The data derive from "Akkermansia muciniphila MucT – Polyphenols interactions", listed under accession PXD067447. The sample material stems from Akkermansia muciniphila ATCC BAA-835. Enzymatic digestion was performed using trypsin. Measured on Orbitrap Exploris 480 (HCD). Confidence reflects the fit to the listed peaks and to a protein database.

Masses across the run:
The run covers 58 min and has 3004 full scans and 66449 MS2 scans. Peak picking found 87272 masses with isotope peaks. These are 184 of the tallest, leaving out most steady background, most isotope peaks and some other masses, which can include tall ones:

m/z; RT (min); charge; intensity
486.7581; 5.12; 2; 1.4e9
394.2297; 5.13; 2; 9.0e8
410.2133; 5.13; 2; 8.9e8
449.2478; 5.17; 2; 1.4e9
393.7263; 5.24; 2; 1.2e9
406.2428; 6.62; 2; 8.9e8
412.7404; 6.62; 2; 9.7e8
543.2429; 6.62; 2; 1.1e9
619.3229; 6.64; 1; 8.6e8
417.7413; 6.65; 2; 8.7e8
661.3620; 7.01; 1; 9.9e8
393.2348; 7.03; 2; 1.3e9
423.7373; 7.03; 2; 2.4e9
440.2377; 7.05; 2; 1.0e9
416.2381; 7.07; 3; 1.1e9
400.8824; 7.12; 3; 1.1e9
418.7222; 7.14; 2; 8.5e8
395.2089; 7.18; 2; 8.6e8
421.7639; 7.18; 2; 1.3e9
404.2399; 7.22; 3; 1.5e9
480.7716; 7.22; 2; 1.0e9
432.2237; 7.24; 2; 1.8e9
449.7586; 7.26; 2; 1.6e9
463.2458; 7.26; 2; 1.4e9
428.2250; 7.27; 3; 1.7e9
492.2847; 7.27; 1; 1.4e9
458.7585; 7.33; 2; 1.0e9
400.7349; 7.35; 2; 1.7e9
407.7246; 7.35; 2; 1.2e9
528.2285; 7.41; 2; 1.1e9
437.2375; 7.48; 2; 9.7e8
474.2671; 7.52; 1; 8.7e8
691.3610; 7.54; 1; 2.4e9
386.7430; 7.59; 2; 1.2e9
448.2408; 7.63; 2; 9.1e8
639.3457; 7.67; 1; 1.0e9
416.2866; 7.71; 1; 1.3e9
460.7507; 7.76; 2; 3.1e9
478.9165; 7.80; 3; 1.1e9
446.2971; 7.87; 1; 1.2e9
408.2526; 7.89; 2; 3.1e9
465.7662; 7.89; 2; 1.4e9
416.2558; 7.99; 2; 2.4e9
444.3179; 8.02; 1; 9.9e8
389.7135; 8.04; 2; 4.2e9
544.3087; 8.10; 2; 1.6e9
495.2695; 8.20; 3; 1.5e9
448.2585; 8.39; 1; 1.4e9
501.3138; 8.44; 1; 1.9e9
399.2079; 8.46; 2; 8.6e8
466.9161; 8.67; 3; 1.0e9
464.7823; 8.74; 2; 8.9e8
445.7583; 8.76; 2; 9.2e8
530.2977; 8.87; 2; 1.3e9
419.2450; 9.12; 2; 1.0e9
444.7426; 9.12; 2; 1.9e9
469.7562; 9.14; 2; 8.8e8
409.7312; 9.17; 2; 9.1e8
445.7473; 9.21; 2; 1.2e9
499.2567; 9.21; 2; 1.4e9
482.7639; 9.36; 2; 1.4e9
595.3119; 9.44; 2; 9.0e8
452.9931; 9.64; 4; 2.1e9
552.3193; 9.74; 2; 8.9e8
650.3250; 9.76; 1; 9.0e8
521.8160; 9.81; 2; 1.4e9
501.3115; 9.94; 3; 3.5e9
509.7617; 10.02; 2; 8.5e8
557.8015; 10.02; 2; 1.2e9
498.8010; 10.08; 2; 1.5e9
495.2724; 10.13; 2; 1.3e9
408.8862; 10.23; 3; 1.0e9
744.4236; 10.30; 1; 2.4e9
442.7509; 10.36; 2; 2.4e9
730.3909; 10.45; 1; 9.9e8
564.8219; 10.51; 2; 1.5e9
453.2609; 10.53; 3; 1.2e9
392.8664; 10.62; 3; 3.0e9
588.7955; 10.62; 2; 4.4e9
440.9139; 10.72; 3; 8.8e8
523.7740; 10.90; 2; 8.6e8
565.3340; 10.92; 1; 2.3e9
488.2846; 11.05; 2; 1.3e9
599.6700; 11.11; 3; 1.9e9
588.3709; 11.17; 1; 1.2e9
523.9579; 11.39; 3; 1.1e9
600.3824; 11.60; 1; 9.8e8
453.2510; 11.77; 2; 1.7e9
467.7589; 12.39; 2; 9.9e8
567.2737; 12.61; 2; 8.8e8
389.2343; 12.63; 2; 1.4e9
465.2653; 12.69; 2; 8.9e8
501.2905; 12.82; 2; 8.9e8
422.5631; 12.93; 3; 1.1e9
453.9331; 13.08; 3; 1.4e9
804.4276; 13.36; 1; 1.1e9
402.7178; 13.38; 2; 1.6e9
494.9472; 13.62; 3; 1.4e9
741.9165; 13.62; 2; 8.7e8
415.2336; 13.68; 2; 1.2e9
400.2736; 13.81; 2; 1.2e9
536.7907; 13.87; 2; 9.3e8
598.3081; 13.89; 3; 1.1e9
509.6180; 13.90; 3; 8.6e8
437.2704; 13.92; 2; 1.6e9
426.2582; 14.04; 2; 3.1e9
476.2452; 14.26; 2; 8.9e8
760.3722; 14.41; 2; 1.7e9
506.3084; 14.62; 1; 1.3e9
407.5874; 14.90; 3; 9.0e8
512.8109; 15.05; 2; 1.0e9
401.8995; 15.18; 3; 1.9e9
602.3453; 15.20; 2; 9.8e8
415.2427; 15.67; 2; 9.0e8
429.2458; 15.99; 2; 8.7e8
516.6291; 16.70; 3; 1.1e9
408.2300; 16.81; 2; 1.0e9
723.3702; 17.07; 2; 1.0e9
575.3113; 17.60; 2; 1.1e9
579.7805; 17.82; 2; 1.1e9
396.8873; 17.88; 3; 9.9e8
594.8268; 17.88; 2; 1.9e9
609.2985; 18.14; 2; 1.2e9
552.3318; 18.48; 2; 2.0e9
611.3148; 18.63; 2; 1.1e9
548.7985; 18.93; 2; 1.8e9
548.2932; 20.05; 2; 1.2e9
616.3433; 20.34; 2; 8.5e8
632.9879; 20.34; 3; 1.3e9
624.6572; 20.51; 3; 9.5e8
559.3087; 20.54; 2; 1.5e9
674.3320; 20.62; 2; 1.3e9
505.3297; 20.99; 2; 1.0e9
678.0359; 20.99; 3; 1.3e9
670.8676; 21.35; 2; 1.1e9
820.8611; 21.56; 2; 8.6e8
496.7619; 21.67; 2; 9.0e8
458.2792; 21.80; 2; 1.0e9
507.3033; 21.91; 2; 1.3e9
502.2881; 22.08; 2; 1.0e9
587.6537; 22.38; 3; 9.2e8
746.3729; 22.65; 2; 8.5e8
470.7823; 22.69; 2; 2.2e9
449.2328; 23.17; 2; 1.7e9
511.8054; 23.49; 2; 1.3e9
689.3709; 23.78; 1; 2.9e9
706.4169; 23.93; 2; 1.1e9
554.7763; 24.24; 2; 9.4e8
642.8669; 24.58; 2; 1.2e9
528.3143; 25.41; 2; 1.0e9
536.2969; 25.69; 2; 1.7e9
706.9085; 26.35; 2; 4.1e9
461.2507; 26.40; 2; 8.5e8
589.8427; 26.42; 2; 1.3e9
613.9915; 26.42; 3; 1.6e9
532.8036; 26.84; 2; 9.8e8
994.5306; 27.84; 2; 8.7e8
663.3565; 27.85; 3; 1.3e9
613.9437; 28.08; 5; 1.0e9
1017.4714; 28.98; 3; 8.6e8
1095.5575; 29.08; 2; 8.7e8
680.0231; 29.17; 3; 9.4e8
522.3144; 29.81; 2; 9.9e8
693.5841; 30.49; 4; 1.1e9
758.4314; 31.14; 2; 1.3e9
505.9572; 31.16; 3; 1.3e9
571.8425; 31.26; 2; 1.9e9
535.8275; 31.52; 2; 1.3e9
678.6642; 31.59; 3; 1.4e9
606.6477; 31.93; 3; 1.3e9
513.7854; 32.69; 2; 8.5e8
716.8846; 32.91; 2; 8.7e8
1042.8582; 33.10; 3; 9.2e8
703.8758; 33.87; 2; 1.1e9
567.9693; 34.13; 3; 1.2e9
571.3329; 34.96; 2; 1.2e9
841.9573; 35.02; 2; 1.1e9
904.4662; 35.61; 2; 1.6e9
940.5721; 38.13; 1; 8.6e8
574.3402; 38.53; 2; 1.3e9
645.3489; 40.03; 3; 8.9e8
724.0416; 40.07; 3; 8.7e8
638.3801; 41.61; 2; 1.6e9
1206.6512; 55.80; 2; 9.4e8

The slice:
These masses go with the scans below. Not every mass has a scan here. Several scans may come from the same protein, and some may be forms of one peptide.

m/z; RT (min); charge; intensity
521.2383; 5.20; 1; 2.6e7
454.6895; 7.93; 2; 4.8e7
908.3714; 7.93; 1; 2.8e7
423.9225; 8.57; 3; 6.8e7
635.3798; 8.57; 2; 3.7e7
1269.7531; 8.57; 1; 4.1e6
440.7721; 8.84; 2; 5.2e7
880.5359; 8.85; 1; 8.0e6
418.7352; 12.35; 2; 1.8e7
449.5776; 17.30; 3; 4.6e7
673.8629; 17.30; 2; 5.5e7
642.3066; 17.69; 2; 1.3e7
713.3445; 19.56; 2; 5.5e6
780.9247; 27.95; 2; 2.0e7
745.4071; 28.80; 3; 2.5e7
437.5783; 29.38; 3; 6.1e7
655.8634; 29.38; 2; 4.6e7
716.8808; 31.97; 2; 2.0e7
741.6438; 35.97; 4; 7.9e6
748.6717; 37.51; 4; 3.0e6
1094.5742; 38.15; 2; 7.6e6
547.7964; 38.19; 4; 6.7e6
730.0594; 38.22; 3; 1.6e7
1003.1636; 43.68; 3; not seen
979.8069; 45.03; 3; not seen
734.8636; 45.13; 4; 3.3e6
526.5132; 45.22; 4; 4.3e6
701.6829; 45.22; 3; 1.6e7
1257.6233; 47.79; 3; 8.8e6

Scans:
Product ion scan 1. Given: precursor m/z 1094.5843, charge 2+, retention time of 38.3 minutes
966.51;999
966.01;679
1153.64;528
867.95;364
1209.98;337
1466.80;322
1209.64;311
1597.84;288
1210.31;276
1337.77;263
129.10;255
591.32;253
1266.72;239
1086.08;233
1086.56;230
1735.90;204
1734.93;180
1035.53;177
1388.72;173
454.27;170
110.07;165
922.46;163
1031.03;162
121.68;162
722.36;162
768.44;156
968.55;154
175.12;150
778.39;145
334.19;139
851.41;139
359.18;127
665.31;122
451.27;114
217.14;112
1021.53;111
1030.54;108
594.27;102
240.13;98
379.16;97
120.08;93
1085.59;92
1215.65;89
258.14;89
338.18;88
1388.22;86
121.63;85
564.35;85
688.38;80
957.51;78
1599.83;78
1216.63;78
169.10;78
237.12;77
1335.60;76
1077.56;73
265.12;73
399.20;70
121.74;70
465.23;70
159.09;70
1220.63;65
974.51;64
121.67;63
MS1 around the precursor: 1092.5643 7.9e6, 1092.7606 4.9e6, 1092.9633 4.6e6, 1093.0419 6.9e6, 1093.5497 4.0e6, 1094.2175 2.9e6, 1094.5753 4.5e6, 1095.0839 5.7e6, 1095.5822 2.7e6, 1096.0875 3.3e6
Labelled peaks: 175.12 = y_1+, 338.18 = y_2+, 451.27 = y_3+, 564.35 = y_4+, 768.44 = y_6+, 968.55 = y_8+, 1153.64 = y_10+, 1266.72 = y_11+, 1337.77 = y_12+, 1466.80 = y_13+, 1597.84 = y_14+, 867.95 = y_15++, 966.01 = y_17++, 1030.54 = y_18++, 258.14 = b_2+, 454.27 = b_4+, 591.32 = b_5+, 722.36 = b_6+, 851.41 = b_7+, 1035.53 = b_9+, 957.51 = y_17-NH3++, 1021.53 = y_18-H2O++, 240.13 = b_2-H2O+, 1086.08 = precursor-NH3++, 334.19 = internal PVH, 465.23 = internal PVHM, 594.27 = internal PVHME, 665.31 = internal PVHMEA, 110.07 = immonium H, 120.08 = immonium F, 966.51 = y_17++ isotope, 1031.03 = y_18++ isotope
Candidate: KEPVHMEALGQSLGFILYR [almost certain, 99%]
Source protein: Beta-galactosidase (Amuc_1686, B2UM60)

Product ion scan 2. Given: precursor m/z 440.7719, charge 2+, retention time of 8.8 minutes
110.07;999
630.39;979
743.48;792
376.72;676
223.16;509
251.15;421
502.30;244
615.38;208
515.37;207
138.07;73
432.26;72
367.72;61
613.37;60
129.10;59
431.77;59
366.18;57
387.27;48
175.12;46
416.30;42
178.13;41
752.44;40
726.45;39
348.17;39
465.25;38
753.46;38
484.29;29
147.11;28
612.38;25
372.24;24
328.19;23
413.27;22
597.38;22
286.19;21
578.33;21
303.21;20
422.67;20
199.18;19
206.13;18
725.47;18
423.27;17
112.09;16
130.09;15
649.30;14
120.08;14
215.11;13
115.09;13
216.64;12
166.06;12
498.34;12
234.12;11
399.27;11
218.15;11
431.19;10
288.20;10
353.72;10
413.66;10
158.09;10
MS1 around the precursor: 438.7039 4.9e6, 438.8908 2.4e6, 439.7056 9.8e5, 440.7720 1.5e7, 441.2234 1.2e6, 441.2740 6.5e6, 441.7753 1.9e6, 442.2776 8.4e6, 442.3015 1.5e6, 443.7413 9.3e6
Labelled peaks: 147.11 = y_1+, 303.21 = y_2+, 416.30 = y_3+, 515.37 = y_4+, 630.39 = y_5+, 743.48 = y_6+, 372.24 = y_6++, 251.15 = b_2+, 366.18 = b_3+, 465.25 = b_4+, 578.33 = b_5+, 367.72 = b_6++, 129.10 = y_1-H2O+, 130.09 = y_1-NH3+, 286.19 = y_2-NH3+, 399.27 = y_3-NH3+, 498.34 = y_4-NH3+, 612.38 = y_5-H2O+, 613.37 = y_5-NH3+, 725.47 = y_6-H2O+, 726.45 = y_6-NH3+, 348.17 = b_3-H2O+, 223.16 = a_2+, 431.77 = precursor-H2O++, 432.26 = precursor-NH3++, 484.29 = internal DVIR, 110.07 = immonium H, 112.09 = immonium R-NH3
Candidate: HLDVIRK [almost certain, 99%]
Source protein: Beta-galactosidase (Amuc_1686, B2UM60)

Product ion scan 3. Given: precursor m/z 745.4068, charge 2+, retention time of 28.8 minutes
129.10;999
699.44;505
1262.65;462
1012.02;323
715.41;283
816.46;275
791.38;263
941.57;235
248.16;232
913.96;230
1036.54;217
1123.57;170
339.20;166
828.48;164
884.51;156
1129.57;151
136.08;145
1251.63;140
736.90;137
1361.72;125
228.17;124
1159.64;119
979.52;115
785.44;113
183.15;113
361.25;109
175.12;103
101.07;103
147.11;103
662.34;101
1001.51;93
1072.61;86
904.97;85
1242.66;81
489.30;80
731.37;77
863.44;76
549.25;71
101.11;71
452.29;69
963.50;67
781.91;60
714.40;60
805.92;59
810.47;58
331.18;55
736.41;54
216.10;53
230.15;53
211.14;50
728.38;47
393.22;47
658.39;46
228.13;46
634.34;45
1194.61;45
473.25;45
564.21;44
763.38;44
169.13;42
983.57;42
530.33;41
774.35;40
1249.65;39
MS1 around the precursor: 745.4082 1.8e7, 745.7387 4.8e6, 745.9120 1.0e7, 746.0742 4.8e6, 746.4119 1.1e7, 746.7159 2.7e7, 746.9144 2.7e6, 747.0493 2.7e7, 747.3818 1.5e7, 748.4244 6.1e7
Labelled peaks: 147.11 = y_1+, 248.16 = y_2+, 361.25 = y_3+, 489.30 = y_4+, 699.44 = y_6+, 828.48 = y_7+, 941.57 = y_8+, 1072.61 = y_9+, 1159.64 = y_10+, 1262.65 = y_11+, 1361.72 = y_12+, 228.17 = b_2+, 331.18 = b_3+, 549.25 = b_5+, 662.34 = b_6+, 791.38 = b_7+, 1001.51 = b_9+, 1129.57 = b_10+, 1242.66 = b_11+, 129.10 = y_1-H2O+, 230.15 = y_2-H2O+, 810.47 = y_7-H2O+, 211.14 = b_2-NH3+, 774.35 = b_7-NH3+, 101.11 = a_1+, 634.34 = a_6+, 763.38 = a_7+, 736.41 = precursor-H2O++, 736.90 = precursor-NH3++, 339.20 = internal PLQ, 452.29 = internal PLQI, 101.07 = immonium Q
Candidate: KVCSMLEPLQITK [almost certain, 99%]
Source protein: Beta-galactosidase (Amuc_1686, B2UM60)
Likely co-fragmented peptide: MKQVQVAVVGASGYTGQELLR (3+, m/z 745.40): 175.12 = y_1+, 658.39 = y_5+, 714.40 = b_6+, 715.41 = y_6+, 785.44 = b_7+, 816.46 = y_7+, 884.51 = b_8+, 979.52 = y_8+, 983.57 = b_9+, 1036.54 = y_9+, 1123.57 = y_10+, 1194.61 = y_11+, 1251.63 = y_12+

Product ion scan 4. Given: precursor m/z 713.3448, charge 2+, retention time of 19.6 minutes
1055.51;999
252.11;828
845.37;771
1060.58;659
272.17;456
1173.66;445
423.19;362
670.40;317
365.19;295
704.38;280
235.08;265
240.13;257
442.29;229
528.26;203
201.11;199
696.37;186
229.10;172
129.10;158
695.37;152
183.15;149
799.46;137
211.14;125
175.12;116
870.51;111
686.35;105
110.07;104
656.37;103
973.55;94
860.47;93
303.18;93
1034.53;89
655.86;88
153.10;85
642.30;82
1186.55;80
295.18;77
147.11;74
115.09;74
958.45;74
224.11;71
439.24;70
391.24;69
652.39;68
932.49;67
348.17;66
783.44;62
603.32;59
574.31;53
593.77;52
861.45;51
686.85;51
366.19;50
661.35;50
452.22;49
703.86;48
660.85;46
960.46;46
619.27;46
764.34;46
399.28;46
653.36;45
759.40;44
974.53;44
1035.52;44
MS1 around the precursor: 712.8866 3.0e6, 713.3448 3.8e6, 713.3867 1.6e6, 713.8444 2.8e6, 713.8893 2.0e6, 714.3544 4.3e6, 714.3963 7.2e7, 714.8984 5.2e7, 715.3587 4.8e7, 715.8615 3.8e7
Labelled peaks: 175.12 = y_1+, 303.18 = y_3+, 845.37 = y_8+, 423.19 = y_8++, 1055.51 = y_10+, 528.26 = y_10++, 1186.55 = y_11+, 642.30 = y_12++, 240.13 = b_3+, 115.09 = a_2+, 439.24 = internal PMPL
Candidate: AAPMPLPESNDGAR [almost certain, 99%]
Source protein: Beta-galactosidase (Amuc_1686, B2UM60)

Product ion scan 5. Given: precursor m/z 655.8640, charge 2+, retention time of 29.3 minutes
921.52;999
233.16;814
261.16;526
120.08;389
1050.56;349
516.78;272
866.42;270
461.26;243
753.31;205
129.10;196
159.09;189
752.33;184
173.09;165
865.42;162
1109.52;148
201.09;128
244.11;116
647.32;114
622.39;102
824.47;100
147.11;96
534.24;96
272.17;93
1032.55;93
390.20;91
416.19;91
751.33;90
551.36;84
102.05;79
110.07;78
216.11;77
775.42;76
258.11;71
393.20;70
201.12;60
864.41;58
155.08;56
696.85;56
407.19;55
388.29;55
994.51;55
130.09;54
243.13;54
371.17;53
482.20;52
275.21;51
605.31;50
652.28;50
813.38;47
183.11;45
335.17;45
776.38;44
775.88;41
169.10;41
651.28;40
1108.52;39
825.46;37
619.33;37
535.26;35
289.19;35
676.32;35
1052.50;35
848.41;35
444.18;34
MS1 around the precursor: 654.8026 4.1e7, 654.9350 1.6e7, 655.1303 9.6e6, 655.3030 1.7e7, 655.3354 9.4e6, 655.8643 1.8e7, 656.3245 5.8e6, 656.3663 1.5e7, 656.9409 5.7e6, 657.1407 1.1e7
Labelled peaks: 147.11 = y_1+, 275.21 = y_2+, 388.29 = y_3+, 551.36 = y_4+, 622.39 = y_5+, 824.47 = y_7+, 921.52 = y_8+, 461.26 = y_8++, 1050.56 = y_9+, 261.16 = b_2+, 390.20 = b_3+, 129.10 = y_1-H2O+, 130.09 = y_1-NH3+, 1032.55 = y_9-H2O+, 516.78 = y_9-H2O++, 233.16 = a_2+, 169.10 = internal PA, 243.13 = internal LE, 371.17 = internal PAMA, 534.24 = internal PAMAY, 647.32 = internal PAMAYL, 102.05 = immonium E, 120.08 = immonium F
Candidate: FLEPAMAYLKK [almost certain, 99%]
Source protein: Beta-galactosidase (Amuc_1686, B2UM60)

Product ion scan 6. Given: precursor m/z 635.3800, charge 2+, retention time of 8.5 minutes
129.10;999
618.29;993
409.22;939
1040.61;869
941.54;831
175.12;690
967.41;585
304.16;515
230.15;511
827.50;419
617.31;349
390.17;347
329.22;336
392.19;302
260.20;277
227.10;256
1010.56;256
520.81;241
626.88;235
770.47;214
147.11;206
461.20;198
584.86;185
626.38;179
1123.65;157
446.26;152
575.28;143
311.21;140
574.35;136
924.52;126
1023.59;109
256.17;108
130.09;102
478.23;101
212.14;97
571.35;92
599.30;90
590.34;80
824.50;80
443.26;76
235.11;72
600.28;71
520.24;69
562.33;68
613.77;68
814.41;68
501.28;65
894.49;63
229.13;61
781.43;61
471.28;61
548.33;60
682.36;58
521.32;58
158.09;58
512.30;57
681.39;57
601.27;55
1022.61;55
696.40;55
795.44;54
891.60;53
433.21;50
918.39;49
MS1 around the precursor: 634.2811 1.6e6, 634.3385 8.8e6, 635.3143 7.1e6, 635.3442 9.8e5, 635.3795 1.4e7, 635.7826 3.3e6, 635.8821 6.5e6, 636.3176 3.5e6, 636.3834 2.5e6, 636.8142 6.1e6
Labelled peaks: 147.11 = y_1+, 260.20 = y_2+, 446.26 = y_4+, 574.35 = y_5+, 770.47 = y_7+, 827.50 = y_8+, 941.54 = y_9+, 471.28 = y_9++, 1040.61 = y_10+, 520.81 = y_10++, 584.86 = y_11++, 230.15 = b_2+, 329.22 = b_3+, 443.26 = b_4+, 696.40 = b_7+, 824.50 = b_8+, 1010.56 = b_10+, 1123.65 = b_11+, 562.33 = b_11++, 129.10 = y_1-H2O+, 130.09 = y_1-NH3+, 924.52 = y_9-NH3+, 1022.61 = y_10-H2O+, 1023.59 = y_10-NH3+, 212.14 = b_2-H2O+, 311.21 = b_3-H2O+, 626.38 = precursor-H2O++, 626.88 = precursor-H2O++ isotope
Candidate: TKVNGPVKGELK [almost certain, 99%]
Source protein: Beta-galactosidase (Amuc_1686, B2UM60)

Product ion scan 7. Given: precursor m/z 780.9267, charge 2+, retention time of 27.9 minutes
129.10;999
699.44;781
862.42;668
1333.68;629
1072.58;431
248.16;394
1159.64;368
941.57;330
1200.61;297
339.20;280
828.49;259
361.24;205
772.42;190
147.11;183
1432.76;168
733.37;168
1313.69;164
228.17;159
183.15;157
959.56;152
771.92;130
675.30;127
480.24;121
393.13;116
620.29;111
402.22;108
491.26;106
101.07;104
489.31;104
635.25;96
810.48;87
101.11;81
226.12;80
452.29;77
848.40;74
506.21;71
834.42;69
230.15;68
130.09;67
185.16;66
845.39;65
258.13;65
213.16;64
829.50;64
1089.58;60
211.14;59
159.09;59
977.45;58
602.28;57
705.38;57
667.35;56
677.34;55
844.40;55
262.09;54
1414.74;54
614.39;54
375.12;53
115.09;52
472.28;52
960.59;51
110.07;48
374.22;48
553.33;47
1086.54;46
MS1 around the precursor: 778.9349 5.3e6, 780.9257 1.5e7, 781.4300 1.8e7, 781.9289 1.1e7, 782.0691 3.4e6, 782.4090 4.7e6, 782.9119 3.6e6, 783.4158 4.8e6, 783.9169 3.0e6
Relative to scan 3, this peptide measures about 71.04 Da heavier. Recurring here: scan 3's b_2+, y_1+, y_2+, y_3+, y_6+, y_7+, y_8+ and y_10+. Moved by the same mass: scan 3's b_3+ to 402.22, b_5+ to 620.29, b_6+ to 733.37, b_7+ to 862.42, b_10+ to 1200.61.
Labelled peaks: 147.11 = y_1+, 248.16 = y_2+, 361.24 = y_3+, 699.44 = y_6+, 828.49 = y_7+, 941.57 = y_8+, 1159.64 = y_10+, 1333.68 = y_11+, 667.35 = y_11++, 1432.76 = y_12+, 228.17 = b_2+, 402.22 = b_3+, 620.29 = b_5+, 733.37 = b_6+, 862.42 = b_7+, 480.24 = b_8++, 1200.61 = b_10+, 1313.69 = b_11+, 1414.74 = b_12+, 129.10 = y_1-H2O+, 130.09 = y_1-NH3+, 230.15 = y_2-H2O+, 810.48 = y_7-H2O+, 211.14 = b_2-NH3+, 602.28 = b_5-H2O+, 844.40 = b_7-H2O+, 845.39 = b_7-NH3+, 101.11 = a_1+, 374.22 = a_3+, 705.38 = a_6+, 834.42 = a_7+, 771.92 = precursor-H2O++, 772.42 = precursor-NH3++, 262.09 = internal C[Propionamide]S, 339.20 = internal PLQ, 375.12 = internal C[Propionamide]SM-H2O, 393.13 = internal C[Propionamide]SM, 452.29 = internal PLQI, 553.33 = internal PLQIT, 101.07 = immonium Q
Candidate: KVC[Propionamide]SMLEPLQITK [highly likely, 90%]
Source protein: Beta-galactosidase (Amuc_1686, B2UM60)

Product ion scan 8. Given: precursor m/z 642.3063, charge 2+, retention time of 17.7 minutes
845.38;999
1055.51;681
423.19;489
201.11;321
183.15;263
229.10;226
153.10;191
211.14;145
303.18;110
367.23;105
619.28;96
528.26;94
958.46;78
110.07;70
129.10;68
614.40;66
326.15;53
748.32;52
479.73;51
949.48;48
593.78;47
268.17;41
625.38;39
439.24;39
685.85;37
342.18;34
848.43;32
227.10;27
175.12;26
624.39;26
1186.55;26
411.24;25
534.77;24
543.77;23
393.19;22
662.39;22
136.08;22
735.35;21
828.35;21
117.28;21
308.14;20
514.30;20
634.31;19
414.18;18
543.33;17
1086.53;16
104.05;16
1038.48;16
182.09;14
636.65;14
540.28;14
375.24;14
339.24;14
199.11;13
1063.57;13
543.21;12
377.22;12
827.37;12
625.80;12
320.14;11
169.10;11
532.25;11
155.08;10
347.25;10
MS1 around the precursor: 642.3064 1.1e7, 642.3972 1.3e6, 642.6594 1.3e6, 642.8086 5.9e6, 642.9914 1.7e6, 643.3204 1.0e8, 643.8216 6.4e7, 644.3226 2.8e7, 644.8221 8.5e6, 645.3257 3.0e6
Compared with scan 4, the neutral mass is about 142.08 Da lighter. Recurring here: scan 4's y_1+, y_3+, y_8+, y_8++, y_10+, y_10++ and y_11+.
Labelled peaks: 175.12 = y_1+, 303.18 = y_3+, 532.25 = y_5+, 619.28 = y_6+, 748.32 = y_7+, 845.38 = y_8+, 423.19 = y_8++, 958.46 = y_9+, 479.73 = y_9++, 1055.51 = y_10+, 528.26 = y_10++, 1186.55 = y_11+, 593.78 = y_11++, 229.10 = b_2+, 326.15 = b_3+, 439.24 = b_4+, 827.37 = y_8-H2O+, 828.35 = y_8-NH3+, 414.18 = y_8-H2O++, 1038.48 = y_10-NH3+, 308.14 = b_3-H2O+, 201.11 = a_2+, 411.24 = a_4+, 183.15 = internal PL-CO, 199.11 = internal PE-CO, 211.14 = internal PL, 227.10 = internal PE, 342.18 = internal MPL, 543.21 = internal PESND, 104.05 = immonium M
Candidate: PMPLPESNDGAR [almost certain, 99%]
Source protein: Beta-galactosidase (Amuc_1686, B2UM60)

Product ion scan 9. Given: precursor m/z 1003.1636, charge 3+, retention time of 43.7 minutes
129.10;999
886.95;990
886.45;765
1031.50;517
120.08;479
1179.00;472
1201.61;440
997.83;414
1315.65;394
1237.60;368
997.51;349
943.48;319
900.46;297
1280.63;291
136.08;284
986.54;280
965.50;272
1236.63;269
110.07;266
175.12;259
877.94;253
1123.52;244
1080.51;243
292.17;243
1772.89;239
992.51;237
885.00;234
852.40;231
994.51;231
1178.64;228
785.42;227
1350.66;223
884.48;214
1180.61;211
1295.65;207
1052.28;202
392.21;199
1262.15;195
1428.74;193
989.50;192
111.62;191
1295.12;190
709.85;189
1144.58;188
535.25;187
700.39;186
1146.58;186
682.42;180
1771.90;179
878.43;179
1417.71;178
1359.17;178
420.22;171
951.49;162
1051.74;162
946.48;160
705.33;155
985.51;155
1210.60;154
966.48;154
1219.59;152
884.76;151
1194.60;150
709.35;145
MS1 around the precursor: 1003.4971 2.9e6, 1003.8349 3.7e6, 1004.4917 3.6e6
Labelled peaks: 175.12 = y_1+, 705.33 = y_6+, 852.40 = y_7+, 965.50 = y_8+, 1080.51 = y_9+, 1280.63 = y_11+, 1417.71 = y_12+, 709.35 = y_12++, 1771.90 = y_16+, 886.45 = y_16++, 992.51 = y_18++, 292.17 = b_2+, 420.22 = b_3+, 535.25 = b_4+, 1123.52 = b_9+, 1201.61 = b_21++, 877.94 = y_16-NH3++, 1219.59 = b_10-NH3+, 1315.65 = b_11-H2O+, 110.07 = immonium H, 120.08 = immonium F, 136.08 = immonium Y, 709.85 = y_12++ isotope, 886.95 = y_16++ isotope, 1772.89 = y_16+ isotope
Candidate: YKQDSC[Propionamide]DIVIPSGLHTVDIFVENMGR [more likely than not, 70%]; else something else [less likely, 30%]
Source protein: Beta-galactosidase (Amuc_1686, B2UM60), if the peptide is right

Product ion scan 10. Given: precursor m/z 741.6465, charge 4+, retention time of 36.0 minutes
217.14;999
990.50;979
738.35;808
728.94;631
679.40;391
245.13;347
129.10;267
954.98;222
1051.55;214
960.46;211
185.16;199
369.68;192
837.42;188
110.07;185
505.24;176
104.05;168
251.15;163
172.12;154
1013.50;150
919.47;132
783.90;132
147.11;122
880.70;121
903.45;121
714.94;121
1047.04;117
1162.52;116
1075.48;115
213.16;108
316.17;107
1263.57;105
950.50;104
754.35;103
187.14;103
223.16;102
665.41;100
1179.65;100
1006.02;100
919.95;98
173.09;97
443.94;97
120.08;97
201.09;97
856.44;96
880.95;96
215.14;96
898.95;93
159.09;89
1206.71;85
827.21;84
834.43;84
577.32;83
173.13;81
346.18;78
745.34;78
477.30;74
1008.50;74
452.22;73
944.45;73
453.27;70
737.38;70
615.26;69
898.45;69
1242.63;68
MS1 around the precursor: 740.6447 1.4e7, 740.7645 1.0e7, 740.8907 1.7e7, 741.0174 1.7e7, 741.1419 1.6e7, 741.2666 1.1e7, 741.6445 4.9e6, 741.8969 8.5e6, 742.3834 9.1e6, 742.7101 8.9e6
Labelled peaks: 147.11 = y_1+, 577.32 = y_4+, 903.45 = y_7+, 452.22 = y_7++, 960.46 = y_8+, 1075.48 = y_9+, 1162.52 = y_10+, 1263.57 = y_11+, 754.35 = y_13++, 251.15 = b_2+, 679.40 = b_12++, 453.27 = b_12+++, 728.94 = b_13++, 129.10 = y_1-H2O+, 745.34 = y_13-H2O++, 223.16 = a_2+, 737.38 = precursor-NH3++++, 346.18 = internal PFT, 104.05 = immonium M, 110.07 = immonium H, 120.08 = immonium F, 159.09 = immonium W
Candidate: HLDVIRKELPGVVPFTSDGPNDWMIK [highly likely, 90%]
Source protein: Beta-galactosidase (Amuc_1686, B2UM60)
Likely co-fragmented peptide: MIAADEDIWKTLVPEEAHR (3+, m/z 742.04): 245.13 = b_2+, 316.17 = b_3+, 738.35 = y_6+, 837.42 = y_7+, 950.50 = y_8+, 1051.55 = y_9+, 1179.65 = y_10+

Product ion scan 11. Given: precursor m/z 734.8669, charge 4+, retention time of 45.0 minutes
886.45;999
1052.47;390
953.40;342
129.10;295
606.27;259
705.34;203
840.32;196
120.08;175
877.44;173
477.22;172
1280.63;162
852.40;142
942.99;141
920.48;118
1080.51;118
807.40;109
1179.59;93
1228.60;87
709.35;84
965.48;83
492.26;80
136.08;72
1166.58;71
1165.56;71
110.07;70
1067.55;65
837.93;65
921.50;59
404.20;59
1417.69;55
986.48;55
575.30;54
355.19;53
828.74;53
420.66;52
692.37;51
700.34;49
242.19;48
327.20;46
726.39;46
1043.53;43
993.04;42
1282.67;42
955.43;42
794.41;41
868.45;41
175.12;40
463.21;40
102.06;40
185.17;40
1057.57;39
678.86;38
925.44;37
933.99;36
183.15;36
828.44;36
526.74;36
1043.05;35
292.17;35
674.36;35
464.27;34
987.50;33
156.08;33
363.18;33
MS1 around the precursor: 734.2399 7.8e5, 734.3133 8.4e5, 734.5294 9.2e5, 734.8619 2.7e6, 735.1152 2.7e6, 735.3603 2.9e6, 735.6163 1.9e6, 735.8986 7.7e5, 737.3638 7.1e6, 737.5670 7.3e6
Labelled peaks: 175.12 = y_1+, 363.18 = y_3+, 477.22 = y_4+, 606.27 = y_5+, 705.34 = y_6+, 852.40 = y_7+, 965.48 = y_8+, 1080.51 = y_9+, 1179.59 = y_10+, 1280.63 = y_11+, 1417.69 = y_12+, 709.35 = y_12++, 794.41 = y_14++, 837.93 = y_15++, 886.45 = y_16++, 942.99 = y_17++, 292.17 = b_2+, 840.32 = b_7+, 420.66 = b_7++, 953.40 = b_8+, 1052.47 = b_9+, 526.74 = b_9++, 1165.56 = b_10+, 986.48 = b_18++, 700.34 = y_12-H2O++, 877.44 = y_16-H2O++, 933.99 = y_17-H2O++, 355.19 = internal IPSG, 492.26 = internal PSGLH, 102.06 = immonium E, 110.07 = immonium H, 120.08 = immonium F, 136.08 = immonium Y
Candidate: YKQDSCDIVIPSGLHTVDIFVENMGR [almost certain, 99%]
Source protein: Beta-galactosidase (Amuc_1686, B2UM60)

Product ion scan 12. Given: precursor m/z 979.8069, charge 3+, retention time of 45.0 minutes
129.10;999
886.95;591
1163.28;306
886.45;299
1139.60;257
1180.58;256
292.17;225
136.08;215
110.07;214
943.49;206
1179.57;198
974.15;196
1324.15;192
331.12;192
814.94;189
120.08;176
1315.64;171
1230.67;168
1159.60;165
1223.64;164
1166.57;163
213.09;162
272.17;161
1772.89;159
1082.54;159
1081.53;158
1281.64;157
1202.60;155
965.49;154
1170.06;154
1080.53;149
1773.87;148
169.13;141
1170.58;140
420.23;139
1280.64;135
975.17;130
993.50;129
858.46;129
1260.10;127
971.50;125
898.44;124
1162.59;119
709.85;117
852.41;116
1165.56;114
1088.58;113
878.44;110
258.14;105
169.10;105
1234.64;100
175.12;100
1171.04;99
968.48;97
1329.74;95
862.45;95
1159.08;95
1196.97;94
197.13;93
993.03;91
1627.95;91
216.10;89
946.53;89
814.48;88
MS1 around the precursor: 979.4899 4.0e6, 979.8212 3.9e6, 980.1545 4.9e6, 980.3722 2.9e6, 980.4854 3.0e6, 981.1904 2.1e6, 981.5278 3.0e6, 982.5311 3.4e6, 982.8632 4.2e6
Labelled peaks: -
Candidate: unknown

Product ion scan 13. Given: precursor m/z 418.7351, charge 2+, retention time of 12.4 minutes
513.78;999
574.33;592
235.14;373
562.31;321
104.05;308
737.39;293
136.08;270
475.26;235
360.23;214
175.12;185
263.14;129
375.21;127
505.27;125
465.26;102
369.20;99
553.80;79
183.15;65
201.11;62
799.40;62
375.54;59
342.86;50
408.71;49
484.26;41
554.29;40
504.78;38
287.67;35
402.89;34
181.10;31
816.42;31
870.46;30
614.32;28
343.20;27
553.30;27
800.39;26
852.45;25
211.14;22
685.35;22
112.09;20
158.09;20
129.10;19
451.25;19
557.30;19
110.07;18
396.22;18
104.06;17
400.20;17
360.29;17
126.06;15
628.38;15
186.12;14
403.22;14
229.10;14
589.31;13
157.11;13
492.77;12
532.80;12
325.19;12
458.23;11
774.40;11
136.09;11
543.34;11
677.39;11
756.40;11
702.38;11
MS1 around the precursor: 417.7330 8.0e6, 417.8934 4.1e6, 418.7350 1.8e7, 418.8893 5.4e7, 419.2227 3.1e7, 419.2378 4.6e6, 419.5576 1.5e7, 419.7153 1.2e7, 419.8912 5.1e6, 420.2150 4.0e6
Labelled peaks: 175.12 = y_1+, 360.23 = y_3+, 475.26 = y_4+, 574.33 = y_5+, 287.67 = y_5++, 737.39 = y_6+, 369.20 = y_6++, 263.14 = b_2+, 157.11 = y_1-H2O+, 158.09 = y_1-NH3+, 458.23 = y_4-NH3+, 557.30 = y_5-NH3+, 235.14 = a_2+, 186.12 = internal GK, 112.09 = immonium R-NH3, 136.08 = immonium Y
Candidate: VYVDGKR [almost certain, 99%]
Source protein: Beta-galactosidase (Amuc_1686, B2UM60)

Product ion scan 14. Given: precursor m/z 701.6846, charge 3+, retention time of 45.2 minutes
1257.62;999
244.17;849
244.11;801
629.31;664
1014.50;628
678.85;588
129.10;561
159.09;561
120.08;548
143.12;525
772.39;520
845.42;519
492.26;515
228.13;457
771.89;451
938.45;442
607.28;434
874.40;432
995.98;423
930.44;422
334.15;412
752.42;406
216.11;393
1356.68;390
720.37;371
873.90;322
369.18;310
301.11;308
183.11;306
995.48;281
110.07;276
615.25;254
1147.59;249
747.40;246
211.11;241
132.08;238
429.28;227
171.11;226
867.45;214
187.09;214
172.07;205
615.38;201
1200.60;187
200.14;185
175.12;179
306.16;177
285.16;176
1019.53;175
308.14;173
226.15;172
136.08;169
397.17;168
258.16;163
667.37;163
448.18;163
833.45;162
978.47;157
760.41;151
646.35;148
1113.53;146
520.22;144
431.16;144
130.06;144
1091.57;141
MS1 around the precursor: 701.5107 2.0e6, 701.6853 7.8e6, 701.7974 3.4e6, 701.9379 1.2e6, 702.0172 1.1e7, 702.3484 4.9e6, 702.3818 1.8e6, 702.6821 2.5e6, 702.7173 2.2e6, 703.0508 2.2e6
Labelled peaks: 244.17 = y_2+, 429.28 = y_4+, 752.42 = y_6+, 867.45 = y_7+, 1200.60 = y_9+, 1257.62 = y_10+, 629.31 = y_10++, 1356.68 = y_11+, 678.85 = y_11++, 771.89 = y_12++, 845.42 = y_13++, 938.45 = y_15++, 995.48 = y_16++, 228.13 = b_2+, 285.16 = b_3+, 930.44 = b_15++, 129.10 = y_1-H2O+, 226.15 = y_2-H2O+, 211.11 = b_2-NH3+, 397.17 = b_4-NH3+, 200.14 = a_2+, 172.07 = internal NG, 216.11 = internal GW-CO, 244.11 = internal GW, 301.11 = internal NGE, 448.18 = internal NGEF, 520.22 = internal GEFW, 110.07 = immonium H, 120.08 = immonium F, 159.09 = immonium W, 772.39 = y_12++ isotope, 995.98 = y_16++ isotope
Candidate: INGEFWVGWFDHWGKPK [highly likely, 90%]
Source protein: Beta-galactosidase (Amuc_1686, B2UM60)
Likely co-fragmented peptide: TPAVANLFVTGSSLTESVVGR (3+, m/z 702.38): 175.12 = y_1+, 646.35 = y_6+, 667.37 = b_7+, 747.40 = y_7+, 1091.57 = y_11+

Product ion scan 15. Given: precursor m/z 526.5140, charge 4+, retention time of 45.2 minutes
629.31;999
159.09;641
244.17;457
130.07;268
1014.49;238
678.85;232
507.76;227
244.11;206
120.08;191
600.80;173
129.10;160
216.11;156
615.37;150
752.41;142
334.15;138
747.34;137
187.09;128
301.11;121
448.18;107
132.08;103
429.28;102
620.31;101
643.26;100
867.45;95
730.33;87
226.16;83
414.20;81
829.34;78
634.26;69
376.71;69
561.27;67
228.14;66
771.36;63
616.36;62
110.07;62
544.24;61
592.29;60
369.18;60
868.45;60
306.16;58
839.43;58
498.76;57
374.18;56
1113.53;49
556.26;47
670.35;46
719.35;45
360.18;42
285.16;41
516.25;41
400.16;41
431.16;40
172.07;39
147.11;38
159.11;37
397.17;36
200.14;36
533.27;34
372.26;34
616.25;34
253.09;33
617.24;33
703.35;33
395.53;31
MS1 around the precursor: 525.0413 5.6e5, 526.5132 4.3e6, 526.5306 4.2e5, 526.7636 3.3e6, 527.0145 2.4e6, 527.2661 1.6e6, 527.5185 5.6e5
Same neutral mass as scan 14, at another charge and at about the same time. The peaks in common include that scan's b_2+, b_3+, y_2+, y_4+, y_6+, y_7+, y_10++ and y_11++.
Labelled peaks: 147.11 = y_1+, 244.17 = y_2+, 372.26 = y_3+, 429.28 = y_4+, 615.37 = y_5+, 752.41 = y_6+, 376.71 = y_6++, 867.45 = y_7+, 507.76 = y_8++, 600.80 = y_9++, 629.31 = y_10++, 678.85 = y_11++, 228.14 = b_2+, 285.16 = b_3+, 414.20 = b_4+, 561.27 = b_5+, 747.34 = b_6+, 129.10 = y_1-H2O+, 226.16 = y_2-H2O+, 498.76 = y_8-H2O++, 592.29 = y_9-NH3++, 620.31 = y_10-H2O++, 670.35 = y_11-NH3++, 397.17 = b_4-NH3+, 544.24 = b_5-NH3+, 730.33 = b_6-NH3+, 200.14 = a_2+, 533.27 = a_5+, 719.35 = a_6+, 172.07 = internal NG, 216.11 = internal GW-CO, 244.11 = internal GW, 253.09 = internal DH, 301.11 = internal NGE, 448.18 = internal NGEF, 110.07 = immonium H, 120.08 = immonium F, 159.09 = immonium W
Candidate: INGEFWVGWFDHWGKPK [almost certain, 99%]
Source protein: Beta-galactosidase (Amuc_1686, B2UM60)

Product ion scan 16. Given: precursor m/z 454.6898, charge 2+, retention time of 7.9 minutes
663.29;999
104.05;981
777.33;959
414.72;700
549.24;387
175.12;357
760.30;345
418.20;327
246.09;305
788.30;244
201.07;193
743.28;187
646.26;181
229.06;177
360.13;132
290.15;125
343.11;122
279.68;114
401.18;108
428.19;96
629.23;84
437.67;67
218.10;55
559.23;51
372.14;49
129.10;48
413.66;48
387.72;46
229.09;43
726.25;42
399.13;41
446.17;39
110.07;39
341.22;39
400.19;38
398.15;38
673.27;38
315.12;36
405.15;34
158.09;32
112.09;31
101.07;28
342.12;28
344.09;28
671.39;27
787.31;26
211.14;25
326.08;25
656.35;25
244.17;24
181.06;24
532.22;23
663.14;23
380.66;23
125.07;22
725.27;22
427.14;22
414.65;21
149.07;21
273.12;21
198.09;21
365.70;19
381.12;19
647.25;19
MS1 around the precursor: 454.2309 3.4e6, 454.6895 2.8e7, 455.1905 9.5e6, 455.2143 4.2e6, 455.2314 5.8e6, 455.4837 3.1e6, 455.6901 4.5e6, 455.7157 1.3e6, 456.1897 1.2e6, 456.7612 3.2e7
Labelled peaks: 175.12 = y_1+, 290.15 = y_2+, 418.20 = y_3+, 549.24 = y_4+, 663.29 = y_5+, 777.33 = y_6+, 246.09 = b_2+, 360.13 = b_3+, 158.09 = y_1-NH3+, 273.12 = y_2-NH3+, 400.19 = y_3-H2O+, 401.18 = y_3-NH3+, 532.22 = y_4-NH3+, 646.26 = y_5-NH3+, 760.30 = y_6-NH3+, 380.66 = y_6-NH3++, 229.06 = b_2-NH3+, 342.12 = b_3-H2O+, 343.11 = b_3-NH3+, 218.10 = a_2+, 446.17 = precursor-NH3++, 229.09 = internal NN, 101.07 = immonium Q, 104.05 = immonium M, 112.09 = immonium R-NH3
Candidate: MNNMQDR [almost certain, 99%]
Source protein: Beta-galactosidase (Amuc_1686, B2UM60)

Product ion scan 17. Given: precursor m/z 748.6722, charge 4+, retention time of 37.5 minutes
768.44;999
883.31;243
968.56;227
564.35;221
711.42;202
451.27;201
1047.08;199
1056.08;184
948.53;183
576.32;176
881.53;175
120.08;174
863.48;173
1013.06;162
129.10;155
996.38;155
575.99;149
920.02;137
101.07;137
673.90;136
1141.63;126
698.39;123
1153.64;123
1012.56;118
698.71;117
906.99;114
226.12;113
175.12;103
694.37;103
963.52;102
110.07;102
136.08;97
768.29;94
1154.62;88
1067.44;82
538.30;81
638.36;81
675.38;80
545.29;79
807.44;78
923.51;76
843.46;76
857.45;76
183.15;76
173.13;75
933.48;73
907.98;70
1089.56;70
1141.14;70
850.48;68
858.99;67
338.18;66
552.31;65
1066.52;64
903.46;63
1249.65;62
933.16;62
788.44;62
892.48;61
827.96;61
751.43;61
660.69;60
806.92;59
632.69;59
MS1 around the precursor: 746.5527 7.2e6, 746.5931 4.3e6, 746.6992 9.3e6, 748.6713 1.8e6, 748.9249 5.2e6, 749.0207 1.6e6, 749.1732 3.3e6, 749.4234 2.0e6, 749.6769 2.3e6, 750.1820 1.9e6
Against scan 1, the neutral mass is about 803.51 Da heavier. Shared peaks include scan 1's y_1+, y_2+, y_3+, y_4+, y_6+, y_8+ and y_10+.
Labelled peaks: 175.12 = y_1+, 338.18 = y_2+, 451.27 = y_3+, 564.35 = y_4+, 711.42 = y_5+, 768.44 = y_6+, 881.53 = y_7+, 968.56 = y_8+, 1153.64 = y_10+, 827.96 = b_14++, 552.31 = b_14+++, 863.48 = b_15++, 575.99 = b_15+++, 920.02 = b_16++, 948.53 = b_17++, 632.69 = b_17+++, 1012.56 = b_18++, 675.38 = b_18+++, 1056.08 = b_19++, 1141.14 = b_21++, 1047.08 = b_19-H2O++, 183.15 = a_2+, 226.12 = internal PQ, 101.07 = immonium Q, 110.07 = immonium H, 120.08 = immonium F, 136.08 = immonium Y, 576.32 = b_15+++ isotope, 1013.06 = b_18++ isotope, 1141.63 = b_21++ isotope
Candidate: LPQPVIRKEPVHMEALGQSLGFILYR [highly likely, 90%]
Source protein: Beta-galactosidase (Amuc_1686, B2UM60)

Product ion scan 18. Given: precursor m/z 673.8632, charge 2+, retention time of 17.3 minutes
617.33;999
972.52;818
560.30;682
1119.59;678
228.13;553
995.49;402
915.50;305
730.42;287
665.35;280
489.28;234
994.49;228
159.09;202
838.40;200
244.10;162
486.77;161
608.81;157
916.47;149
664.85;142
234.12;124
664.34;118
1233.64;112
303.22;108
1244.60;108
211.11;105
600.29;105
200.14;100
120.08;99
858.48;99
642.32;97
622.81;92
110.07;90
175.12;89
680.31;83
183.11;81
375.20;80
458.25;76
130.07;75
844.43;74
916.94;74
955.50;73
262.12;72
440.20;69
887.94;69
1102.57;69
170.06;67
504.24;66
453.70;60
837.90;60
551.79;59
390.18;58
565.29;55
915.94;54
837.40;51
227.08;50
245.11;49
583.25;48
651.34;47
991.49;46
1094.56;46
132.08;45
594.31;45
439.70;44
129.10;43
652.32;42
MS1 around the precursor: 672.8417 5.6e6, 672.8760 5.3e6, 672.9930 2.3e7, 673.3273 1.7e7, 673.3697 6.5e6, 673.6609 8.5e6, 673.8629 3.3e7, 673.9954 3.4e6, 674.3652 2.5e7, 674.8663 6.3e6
Labelled peaks: 303.22 = y_2+, 489.28 = y_4+, 617.33 = y_5+, 730.42 = y_6+, 858.48 = y_7+, 915.50 = y_8+, 458.25 = y_8++, 972.52 = y_9+, 486.77 = y_9++, 1119.59 = y_10+, 560.30 = y_10++, 1233.64 = y_11+, 228.13 = b_2+, 375.20 = b_3+, 129.10 = y_1-H2O+, 955.50 = y_9-NH3+, 1102.57 = y_10-NH3+, 551.79 = y_10-NH3++, 608.81 = y_11-NH3++, 211.11 = b_2-NH3+, 200.14 = a_2+, 664.85 = precursor-H2O++, 665.35 = precursor-NH3++, 234.12 = internal NF-CO, 262.12 = internal NF, 390.18 = internal FGGQ, 120.08 = immonium F
Candidate: INFGGQIQGERK [almost certain, 99%]
Source protein: Beta-galactosidase (Amuc_1686, B2UM60)

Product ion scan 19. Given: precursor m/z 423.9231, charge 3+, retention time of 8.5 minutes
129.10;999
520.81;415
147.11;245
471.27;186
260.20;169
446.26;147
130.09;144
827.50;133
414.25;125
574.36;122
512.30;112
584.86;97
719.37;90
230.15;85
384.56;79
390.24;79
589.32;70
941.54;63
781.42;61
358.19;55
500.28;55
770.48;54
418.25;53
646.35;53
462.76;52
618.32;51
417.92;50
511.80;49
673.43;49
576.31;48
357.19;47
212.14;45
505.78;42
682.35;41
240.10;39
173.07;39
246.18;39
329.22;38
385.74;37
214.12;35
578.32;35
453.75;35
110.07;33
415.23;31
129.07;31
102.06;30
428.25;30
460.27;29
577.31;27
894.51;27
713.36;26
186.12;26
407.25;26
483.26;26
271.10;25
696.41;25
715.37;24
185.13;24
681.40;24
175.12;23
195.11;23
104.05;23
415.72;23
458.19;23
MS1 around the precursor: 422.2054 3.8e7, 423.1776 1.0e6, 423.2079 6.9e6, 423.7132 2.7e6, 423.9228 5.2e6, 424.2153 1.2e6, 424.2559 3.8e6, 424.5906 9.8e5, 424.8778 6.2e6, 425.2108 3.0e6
Same neutral mass as scan 6, in a different charge state and at about the same time. Shared peaks include scan 6's y_4+, y_5+, y_7+, y_8+, y_9+, y_9++, y_10++ and y_11++.
Labelled peaks: 147.11 = y_1+, 260.20 = y_2+, 446.26 = y_4+, 574.36 = y_5+, 673.43 = y_6+, 770.48 = y_7+, 385.74 = y_7++, 827.50 = y_8+, 414.25 = y_8++, 941.54 = y_9+, 471.27 = y_9++, 520.81 = y_10++, 584.86 = y_11++, 390.24 = y_11+++, 230.15 = b_2+, 329.22 = b_3+, 500.28 = b_5+, 505.78 = b_10++, 129.10 = y_1-H2O+, 130.09 = y_1-NH3+, 428.25 = y_4-H2O+, 462.76 = y_9-NH3++, 511.80 = y_10-H2O++, 512.30 = y_10-NH3++, 212.14 = b_2-H2O+, 417.92 = precursor-H2O+++, 418.25 = precursor-NH3+++, 186.12 = internal KG, 214.12 = internal VN, 102.06 = immonium E
Candidate: TKVNGPVKGELK [almost certain, 99%]
Source protein: Beta-galactosidase (Amuc_1686, B2UM60)

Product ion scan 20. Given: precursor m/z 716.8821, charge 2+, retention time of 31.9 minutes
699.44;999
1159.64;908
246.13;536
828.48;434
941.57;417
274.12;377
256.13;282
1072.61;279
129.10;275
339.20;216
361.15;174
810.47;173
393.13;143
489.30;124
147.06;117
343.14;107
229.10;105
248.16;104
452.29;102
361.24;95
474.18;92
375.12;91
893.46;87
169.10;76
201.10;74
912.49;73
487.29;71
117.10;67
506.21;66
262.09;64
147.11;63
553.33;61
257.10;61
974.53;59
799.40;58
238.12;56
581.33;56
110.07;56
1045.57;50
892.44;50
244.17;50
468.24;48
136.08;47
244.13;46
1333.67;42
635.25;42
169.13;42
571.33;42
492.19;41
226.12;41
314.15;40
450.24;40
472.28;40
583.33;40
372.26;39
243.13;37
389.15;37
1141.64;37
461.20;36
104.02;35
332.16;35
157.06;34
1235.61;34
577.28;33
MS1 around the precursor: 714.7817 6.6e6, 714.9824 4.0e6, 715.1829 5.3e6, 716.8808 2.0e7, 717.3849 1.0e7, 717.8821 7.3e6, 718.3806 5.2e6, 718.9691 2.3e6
Relative to scan 7, this peptide measures about 128.09 Da lighter. Recurring here: that scan's y_1+, y_2+, y_3+, y_6+, y_7+, y_8+ and y_10+. Moved by the same mass: that scan's b_3+ to 274.12 (b_2+ here), b_5+ to 492.19 (b_4+ here).
Labelled peaks: 147.11 = y_1+, 248.16 = y_2+, 361.24 = y_3+, 489.30 = y_4+, 699.44 = y_6+, 828.48 = y_7+, 941.57 = y_8+, 1072.61 = y_9+, 1159.64 = y_10+, 274.12 = b_2+, 361.15 = b_3+, 492.19 = b_4+, 129.10 = y_1-H2O+, 472.28 = y_4-NH3+, 810.47 = y_7-H2O+, 1141.64 = y_10-H2O+, 343.14 = b_3-H2O+, 474.18 = b_4-H2O+, 246.13 = a_2+, 243.13 = internal LE, 262.09 = internal C[Propionamide]S, 314.15 = internal SML-H2O, 332.16 = internal SML, 339.20 = internal PLQ, 375.12 = internal C[Propionamide]SM-H2O, 393.13 = internal C[Propionamide]SM, 452.29 = internal PLQI, 461.20 = internal SMLE, 468.24 = internal EPLQ, 506.21 = internal C[Propionamide]SML, 553.33 = internal PLQIT
Candidate: VC[Propionamide]SMLEPLQITK [more likely than not, 75%]; else something else [less likely, 25%]
Source protein: Beta-galactosidase (Amuc_1686, B2UM60), if the peptide is right

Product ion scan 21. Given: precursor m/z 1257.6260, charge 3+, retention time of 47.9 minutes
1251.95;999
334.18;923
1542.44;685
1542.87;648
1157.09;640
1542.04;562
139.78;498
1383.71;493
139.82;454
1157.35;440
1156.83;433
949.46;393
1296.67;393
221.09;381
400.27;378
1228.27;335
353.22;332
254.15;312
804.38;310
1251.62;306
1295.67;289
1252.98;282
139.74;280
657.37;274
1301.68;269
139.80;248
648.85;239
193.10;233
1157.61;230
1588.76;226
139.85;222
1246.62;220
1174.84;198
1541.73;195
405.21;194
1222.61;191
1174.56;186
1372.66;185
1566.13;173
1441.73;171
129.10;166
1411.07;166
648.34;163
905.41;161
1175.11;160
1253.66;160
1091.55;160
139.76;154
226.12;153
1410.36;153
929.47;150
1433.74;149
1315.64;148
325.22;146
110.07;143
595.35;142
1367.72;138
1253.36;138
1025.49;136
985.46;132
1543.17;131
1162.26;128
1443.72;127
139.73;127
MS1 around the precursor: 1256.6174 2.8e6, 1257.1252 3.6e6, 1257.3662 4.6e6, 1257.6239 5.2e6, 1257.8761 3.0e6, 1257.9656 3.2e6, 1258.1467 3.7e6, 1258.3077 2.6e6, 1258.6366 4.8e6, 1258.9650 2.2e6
Labelled peaks: 949.46 = y_10+, 1301.68 = y_14+, 1372.66 = y_27++, 1588.76 = y_31++, 595.35 = b_6+, 129.10 = y_1-H2O+, 1251.62 = precursor-H2O+++, 1251.95 = precursor-NH3+++
Candidate: ELPGVVPFTSDGPNDWMIKN[Deamidated]GTLPGVVPAMNFGGGAK [about even, 45%]; else ELPGVVPFTSDGPN[Deamidated]DWMIKNGTLPGVVPAMNFGGGAK [less likely, 5%]; else something else [about even, 50%]
Localization is not certain.
Source protein: Beta-galactosidase (Amuc_1686, B2UM60), if the peptide is right

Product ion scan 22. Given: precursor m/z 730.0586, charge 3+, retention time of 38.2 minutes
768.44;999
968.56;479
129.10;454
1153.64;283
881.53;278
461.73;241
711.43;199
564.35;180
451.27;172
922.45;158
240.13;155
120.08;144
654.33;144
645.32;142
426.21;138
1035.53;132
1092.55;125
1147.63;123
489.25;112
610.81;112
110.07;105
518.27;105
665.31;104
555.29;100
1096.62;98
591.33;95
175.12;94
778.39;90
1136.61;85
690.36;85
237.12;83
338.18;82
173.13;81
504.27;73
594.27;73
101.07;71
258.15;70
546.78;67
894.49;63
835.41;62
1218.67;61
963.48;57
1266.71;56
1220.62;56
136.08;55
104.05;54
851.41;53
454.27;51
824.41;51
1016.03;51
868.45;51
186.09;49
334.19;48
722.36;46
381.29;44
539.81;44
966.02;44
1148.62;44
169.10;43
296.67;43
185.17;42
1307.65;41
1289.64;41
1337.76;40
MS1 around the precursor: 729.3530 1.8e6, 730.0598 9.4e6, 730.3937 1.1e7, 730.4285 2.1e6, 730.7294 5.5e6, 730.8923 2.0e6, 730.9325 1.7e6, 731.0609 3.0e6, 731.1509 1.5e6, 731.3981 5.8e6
Same neutral mass as scan 1, at another charge and at about the same time. The peaks in common include that scan's y_3+, y_4+, y_6+, y_8+, y_10+, y_11+, y_12+ and y_17++.
Labelled peaks: 175.12 = y_1+, 338.18 = y_2+, 451.27 = y_3+, 564.35 = y_4+, 711.43 = y_5+, 768.44 = y_6+, 881.53 = y_7+, 968.56 = y_8+, 1096.62 = y_9+, 1153.64 = y_10+, 1266.71 = y_11+, 1337.76 = y_12+, 966.02 = y_17++, 258.15 = b_2+, 454.27 = b_4+, 591.33 = b_5+, 722.36 = b_6+, 851.41 = b_7+, 426.21 = b_7++, 922.45 = b_8+, 461.73 = b_8++, 1035.53 = b_9+, 518.27 = b_9++, 1092.55 = b_10+, 546.78 = b_10++, 1220.62 = b_11+, 610.81 = b_11++, 1307.65 = b_12+, 654.33 = b_12++, 539.81 = y_9-H2O++, 1136.61 = y_10-NH3+, 240.13 = b_2-H2O+, 169.10 = b_3-H2O++, 1289.64 = b_12-H2O+, 645.32 = b_12-H2O++, 186.09 = internal GQ, 334.19 = internal PVH, 594.27 = internal PVHME, 665.31 = internal PVHMEA, 101.07 = immonium Q, 104.05 = immonium M, 110.07 = immonium H, 120.08 = immonium F, 136.08 = immonium Y
Candidate: KEPVHMEALGQSLGFILYR [almost certain, 99%]
Source protein: Beta-galactosidase (Amuc_1686, B2UM60)

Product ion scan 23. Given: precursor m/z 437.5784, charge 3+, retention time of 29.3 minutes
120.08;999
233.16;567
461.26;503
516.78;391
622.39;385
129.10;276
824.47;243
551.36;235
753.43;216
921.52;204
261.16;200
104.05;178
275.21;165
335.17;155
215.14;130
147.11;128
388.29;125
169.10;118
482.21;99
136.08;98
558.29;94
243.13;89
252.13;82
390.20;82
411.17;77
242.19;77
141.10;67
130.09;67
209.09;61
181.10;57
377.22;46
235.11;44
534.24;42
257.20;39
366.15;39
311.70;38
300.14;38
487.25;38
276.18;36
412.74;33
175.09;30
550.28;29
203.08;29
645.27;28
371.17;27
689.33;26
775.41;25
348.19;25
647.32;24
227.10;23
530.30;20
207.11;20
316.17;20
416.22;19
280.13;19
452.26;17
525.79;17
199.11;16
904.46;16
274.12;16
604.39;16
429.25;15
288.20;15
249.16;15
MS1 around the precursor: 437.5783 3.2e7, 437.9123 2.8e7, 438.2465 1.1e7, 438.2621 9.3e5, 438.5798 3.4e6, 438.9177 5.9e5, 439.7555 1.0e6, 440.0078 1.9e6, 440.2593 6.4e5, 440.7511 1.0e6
Same neutral mass as scan 5, at another charge and at about the same time. The peaks in common include scan 5's y_1+, y_2+, y_3+, y_4+, y_5+, y_7+, y_8+ and y_8++.
Labelled peaks: 147.11 = y_1+, 275.21 = y_2+, 388.29 = y_3+, 551.36 = y_4+, 276.18 = y_4++, 622.39 = y_5+, 311.70 = y_5++, 753.43 = y_6+, 377.22 = y_6++, 824.47 = y_7+, 412.74 = y_7++, 921.52 = y_8+, 461.26 = y_8++, 525.79 = y_9++, 261.16 = b_2+, 390.20 = b_3+, 487.25 = b_4+, 558.29 = b_5+, 689.33 = b_6+, 129.10 = y_1-H2O+, 130.09 = y_1-NH3+, 257.20 = y_2-H2O+, 516.78 = y_9-H2O++, 233.16 = a_2+, 530.30 = a_5+, 141.10 = internal PA-CO, 169.10 = internal PA, 175.09 = internal AM-CO, 199.11 = internal EP-CO, 203.08 = internal AM, 207.11 = internal AY-CO, 209.09 = internal EP-H2O, 215.14 = internal LE-CO, 227.10 = internal EP, 235.11 = internal AY, 242.19 = internal LK, 243.13 = internal LE, 274.12 = internal AMA, 300.14 = internal PAM, 348.19 = internal AYL, 366.15 = internal MAY, 371.17 = internal PAMA, 534.24 = internal PAMAY, 647.32 = internal PAMAYL, 104.05 = immonium M, 120.08 = immonium F, 136.08 = immonium Y
Candidate: FLEPAMAYLKK [almost certain, 99%]
Source protein: Beta-galactosidase (Amuc_1686, B2UM60)

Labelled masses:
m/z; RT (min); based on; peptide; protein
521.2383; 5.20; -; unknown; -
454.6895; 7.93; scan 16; MNNMQDR; Beta-galactosidase (B2UM60)
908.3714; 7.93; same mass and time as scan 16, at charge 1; MNNMQDR; Beta-galactosidase (B2UM60)
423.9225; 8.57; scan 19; TKVNGPVKGELK; Beta-galactosidase (B2UM60)
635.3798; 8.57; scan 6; TKVNGPVKGELK; Beta-galactosidase (B2UM60)
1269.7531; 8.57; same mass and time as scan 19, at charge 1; TKVNGPVKGELK; Beta-galactosidase (B2UM60)
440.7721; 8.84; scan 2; HLDVIRK; Beta-galactosidase (B2UM60)
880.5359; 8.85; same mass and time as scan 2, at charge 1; HLDVIRK; Beta-galactosidase (B2UM60)
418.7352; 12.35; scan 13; VYVDGKR; Beta-galactosidase (B2UM60)
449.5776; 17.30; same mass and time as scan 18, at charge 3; INFGGQIQGERK; Beta-galactosidase (B2UM60)
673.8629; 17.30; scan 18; INFGGQIQGERK; Beta-galactosidase (B2UM60)
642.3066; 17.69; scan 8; PMPLPESNDGAR; Beta-galactosidase (B2UM60)
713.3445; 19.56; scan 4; AAPMPLPESNDGAR; Beta-galactosidase (B2UM60)
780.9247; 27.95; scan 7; KVC[Propionamide]SMLEPLQITK; Beta-galactosidase (B2UM60)
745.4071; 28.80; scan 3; KVCSMLEPLQITK; Beta-galactosidase (B2UM60)
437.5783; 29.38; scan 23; FLEPAMAYLKK; Beta-galactosidase (B2UM60)
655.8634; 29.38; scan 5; FLEPAMAYLKK; Beta-galactosidase (B2UM60)
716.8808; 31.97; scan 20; VC[Propionamide]SMLEPLQITK (uncertain); Beta-galactosidase (B2UM60), if the peptide is right
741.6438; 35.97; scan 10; HLDVIRKELPGVVPFTSDGPNDWMIK; Beta-galactosidase (B2UM60)
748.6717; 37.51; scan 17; LPQPVIRKEPVHMEALGQSLGFILYR; Beta-galactosidase (B2UM60)
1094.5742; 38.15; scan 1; KEPVHMEALGQSLGFILYR; Beta-galactosidase (B2UM60)
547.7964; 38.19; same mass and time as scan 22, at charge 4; KEPVHMEALGQSLGFILYR; Beta-galactosidase (B2UM60)
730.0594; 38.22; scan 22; KEPVHMEALGQSLGFILYR; Beta-galactosidase (B2UM60)
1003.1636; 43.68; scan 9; YKQDSC[Propionamide]DIVIPSGLHTVDIFVENMGR (uncertain); Beta-galactosidase (B2UM60), if the peptide is right
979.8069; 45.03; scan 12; unknown; -
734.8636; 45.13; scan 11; YKQDSCDIVIPSGLHTVDIFVENMGR; Beta-galactosidase (B2UM60)
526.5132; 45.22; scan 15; INGEFWVGWFDHWGKPK; Beta-galactosidase (B2UM60)
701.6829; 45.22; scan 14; INGEFWVGWFDHWGKPK; Beta-galactosidase (B2UM60)
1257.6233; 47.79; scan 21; ELPGVVPFTSDGPNDWMIKN[Deamidated]GTLPGVVPAMNFGGGAK (only a guess); Beta-galactosidase (B2UM60), if the peptide is right

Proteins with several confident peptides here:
- Scans 1, 2, 3, 4, 5, 6, 7, 8, 10, 11, 13, 14, 15, 16, 17, 18, 19, 22 and 23: 14 peptides of Beta-galactosidase (Amuc_1686, B2UM60). These scans cover residues 18-31, 154-176, 202-227, 261-277, 389-433, 436-442 and 450-487 of its 780 residues. Scans 9, 20 and 21 may belong here too.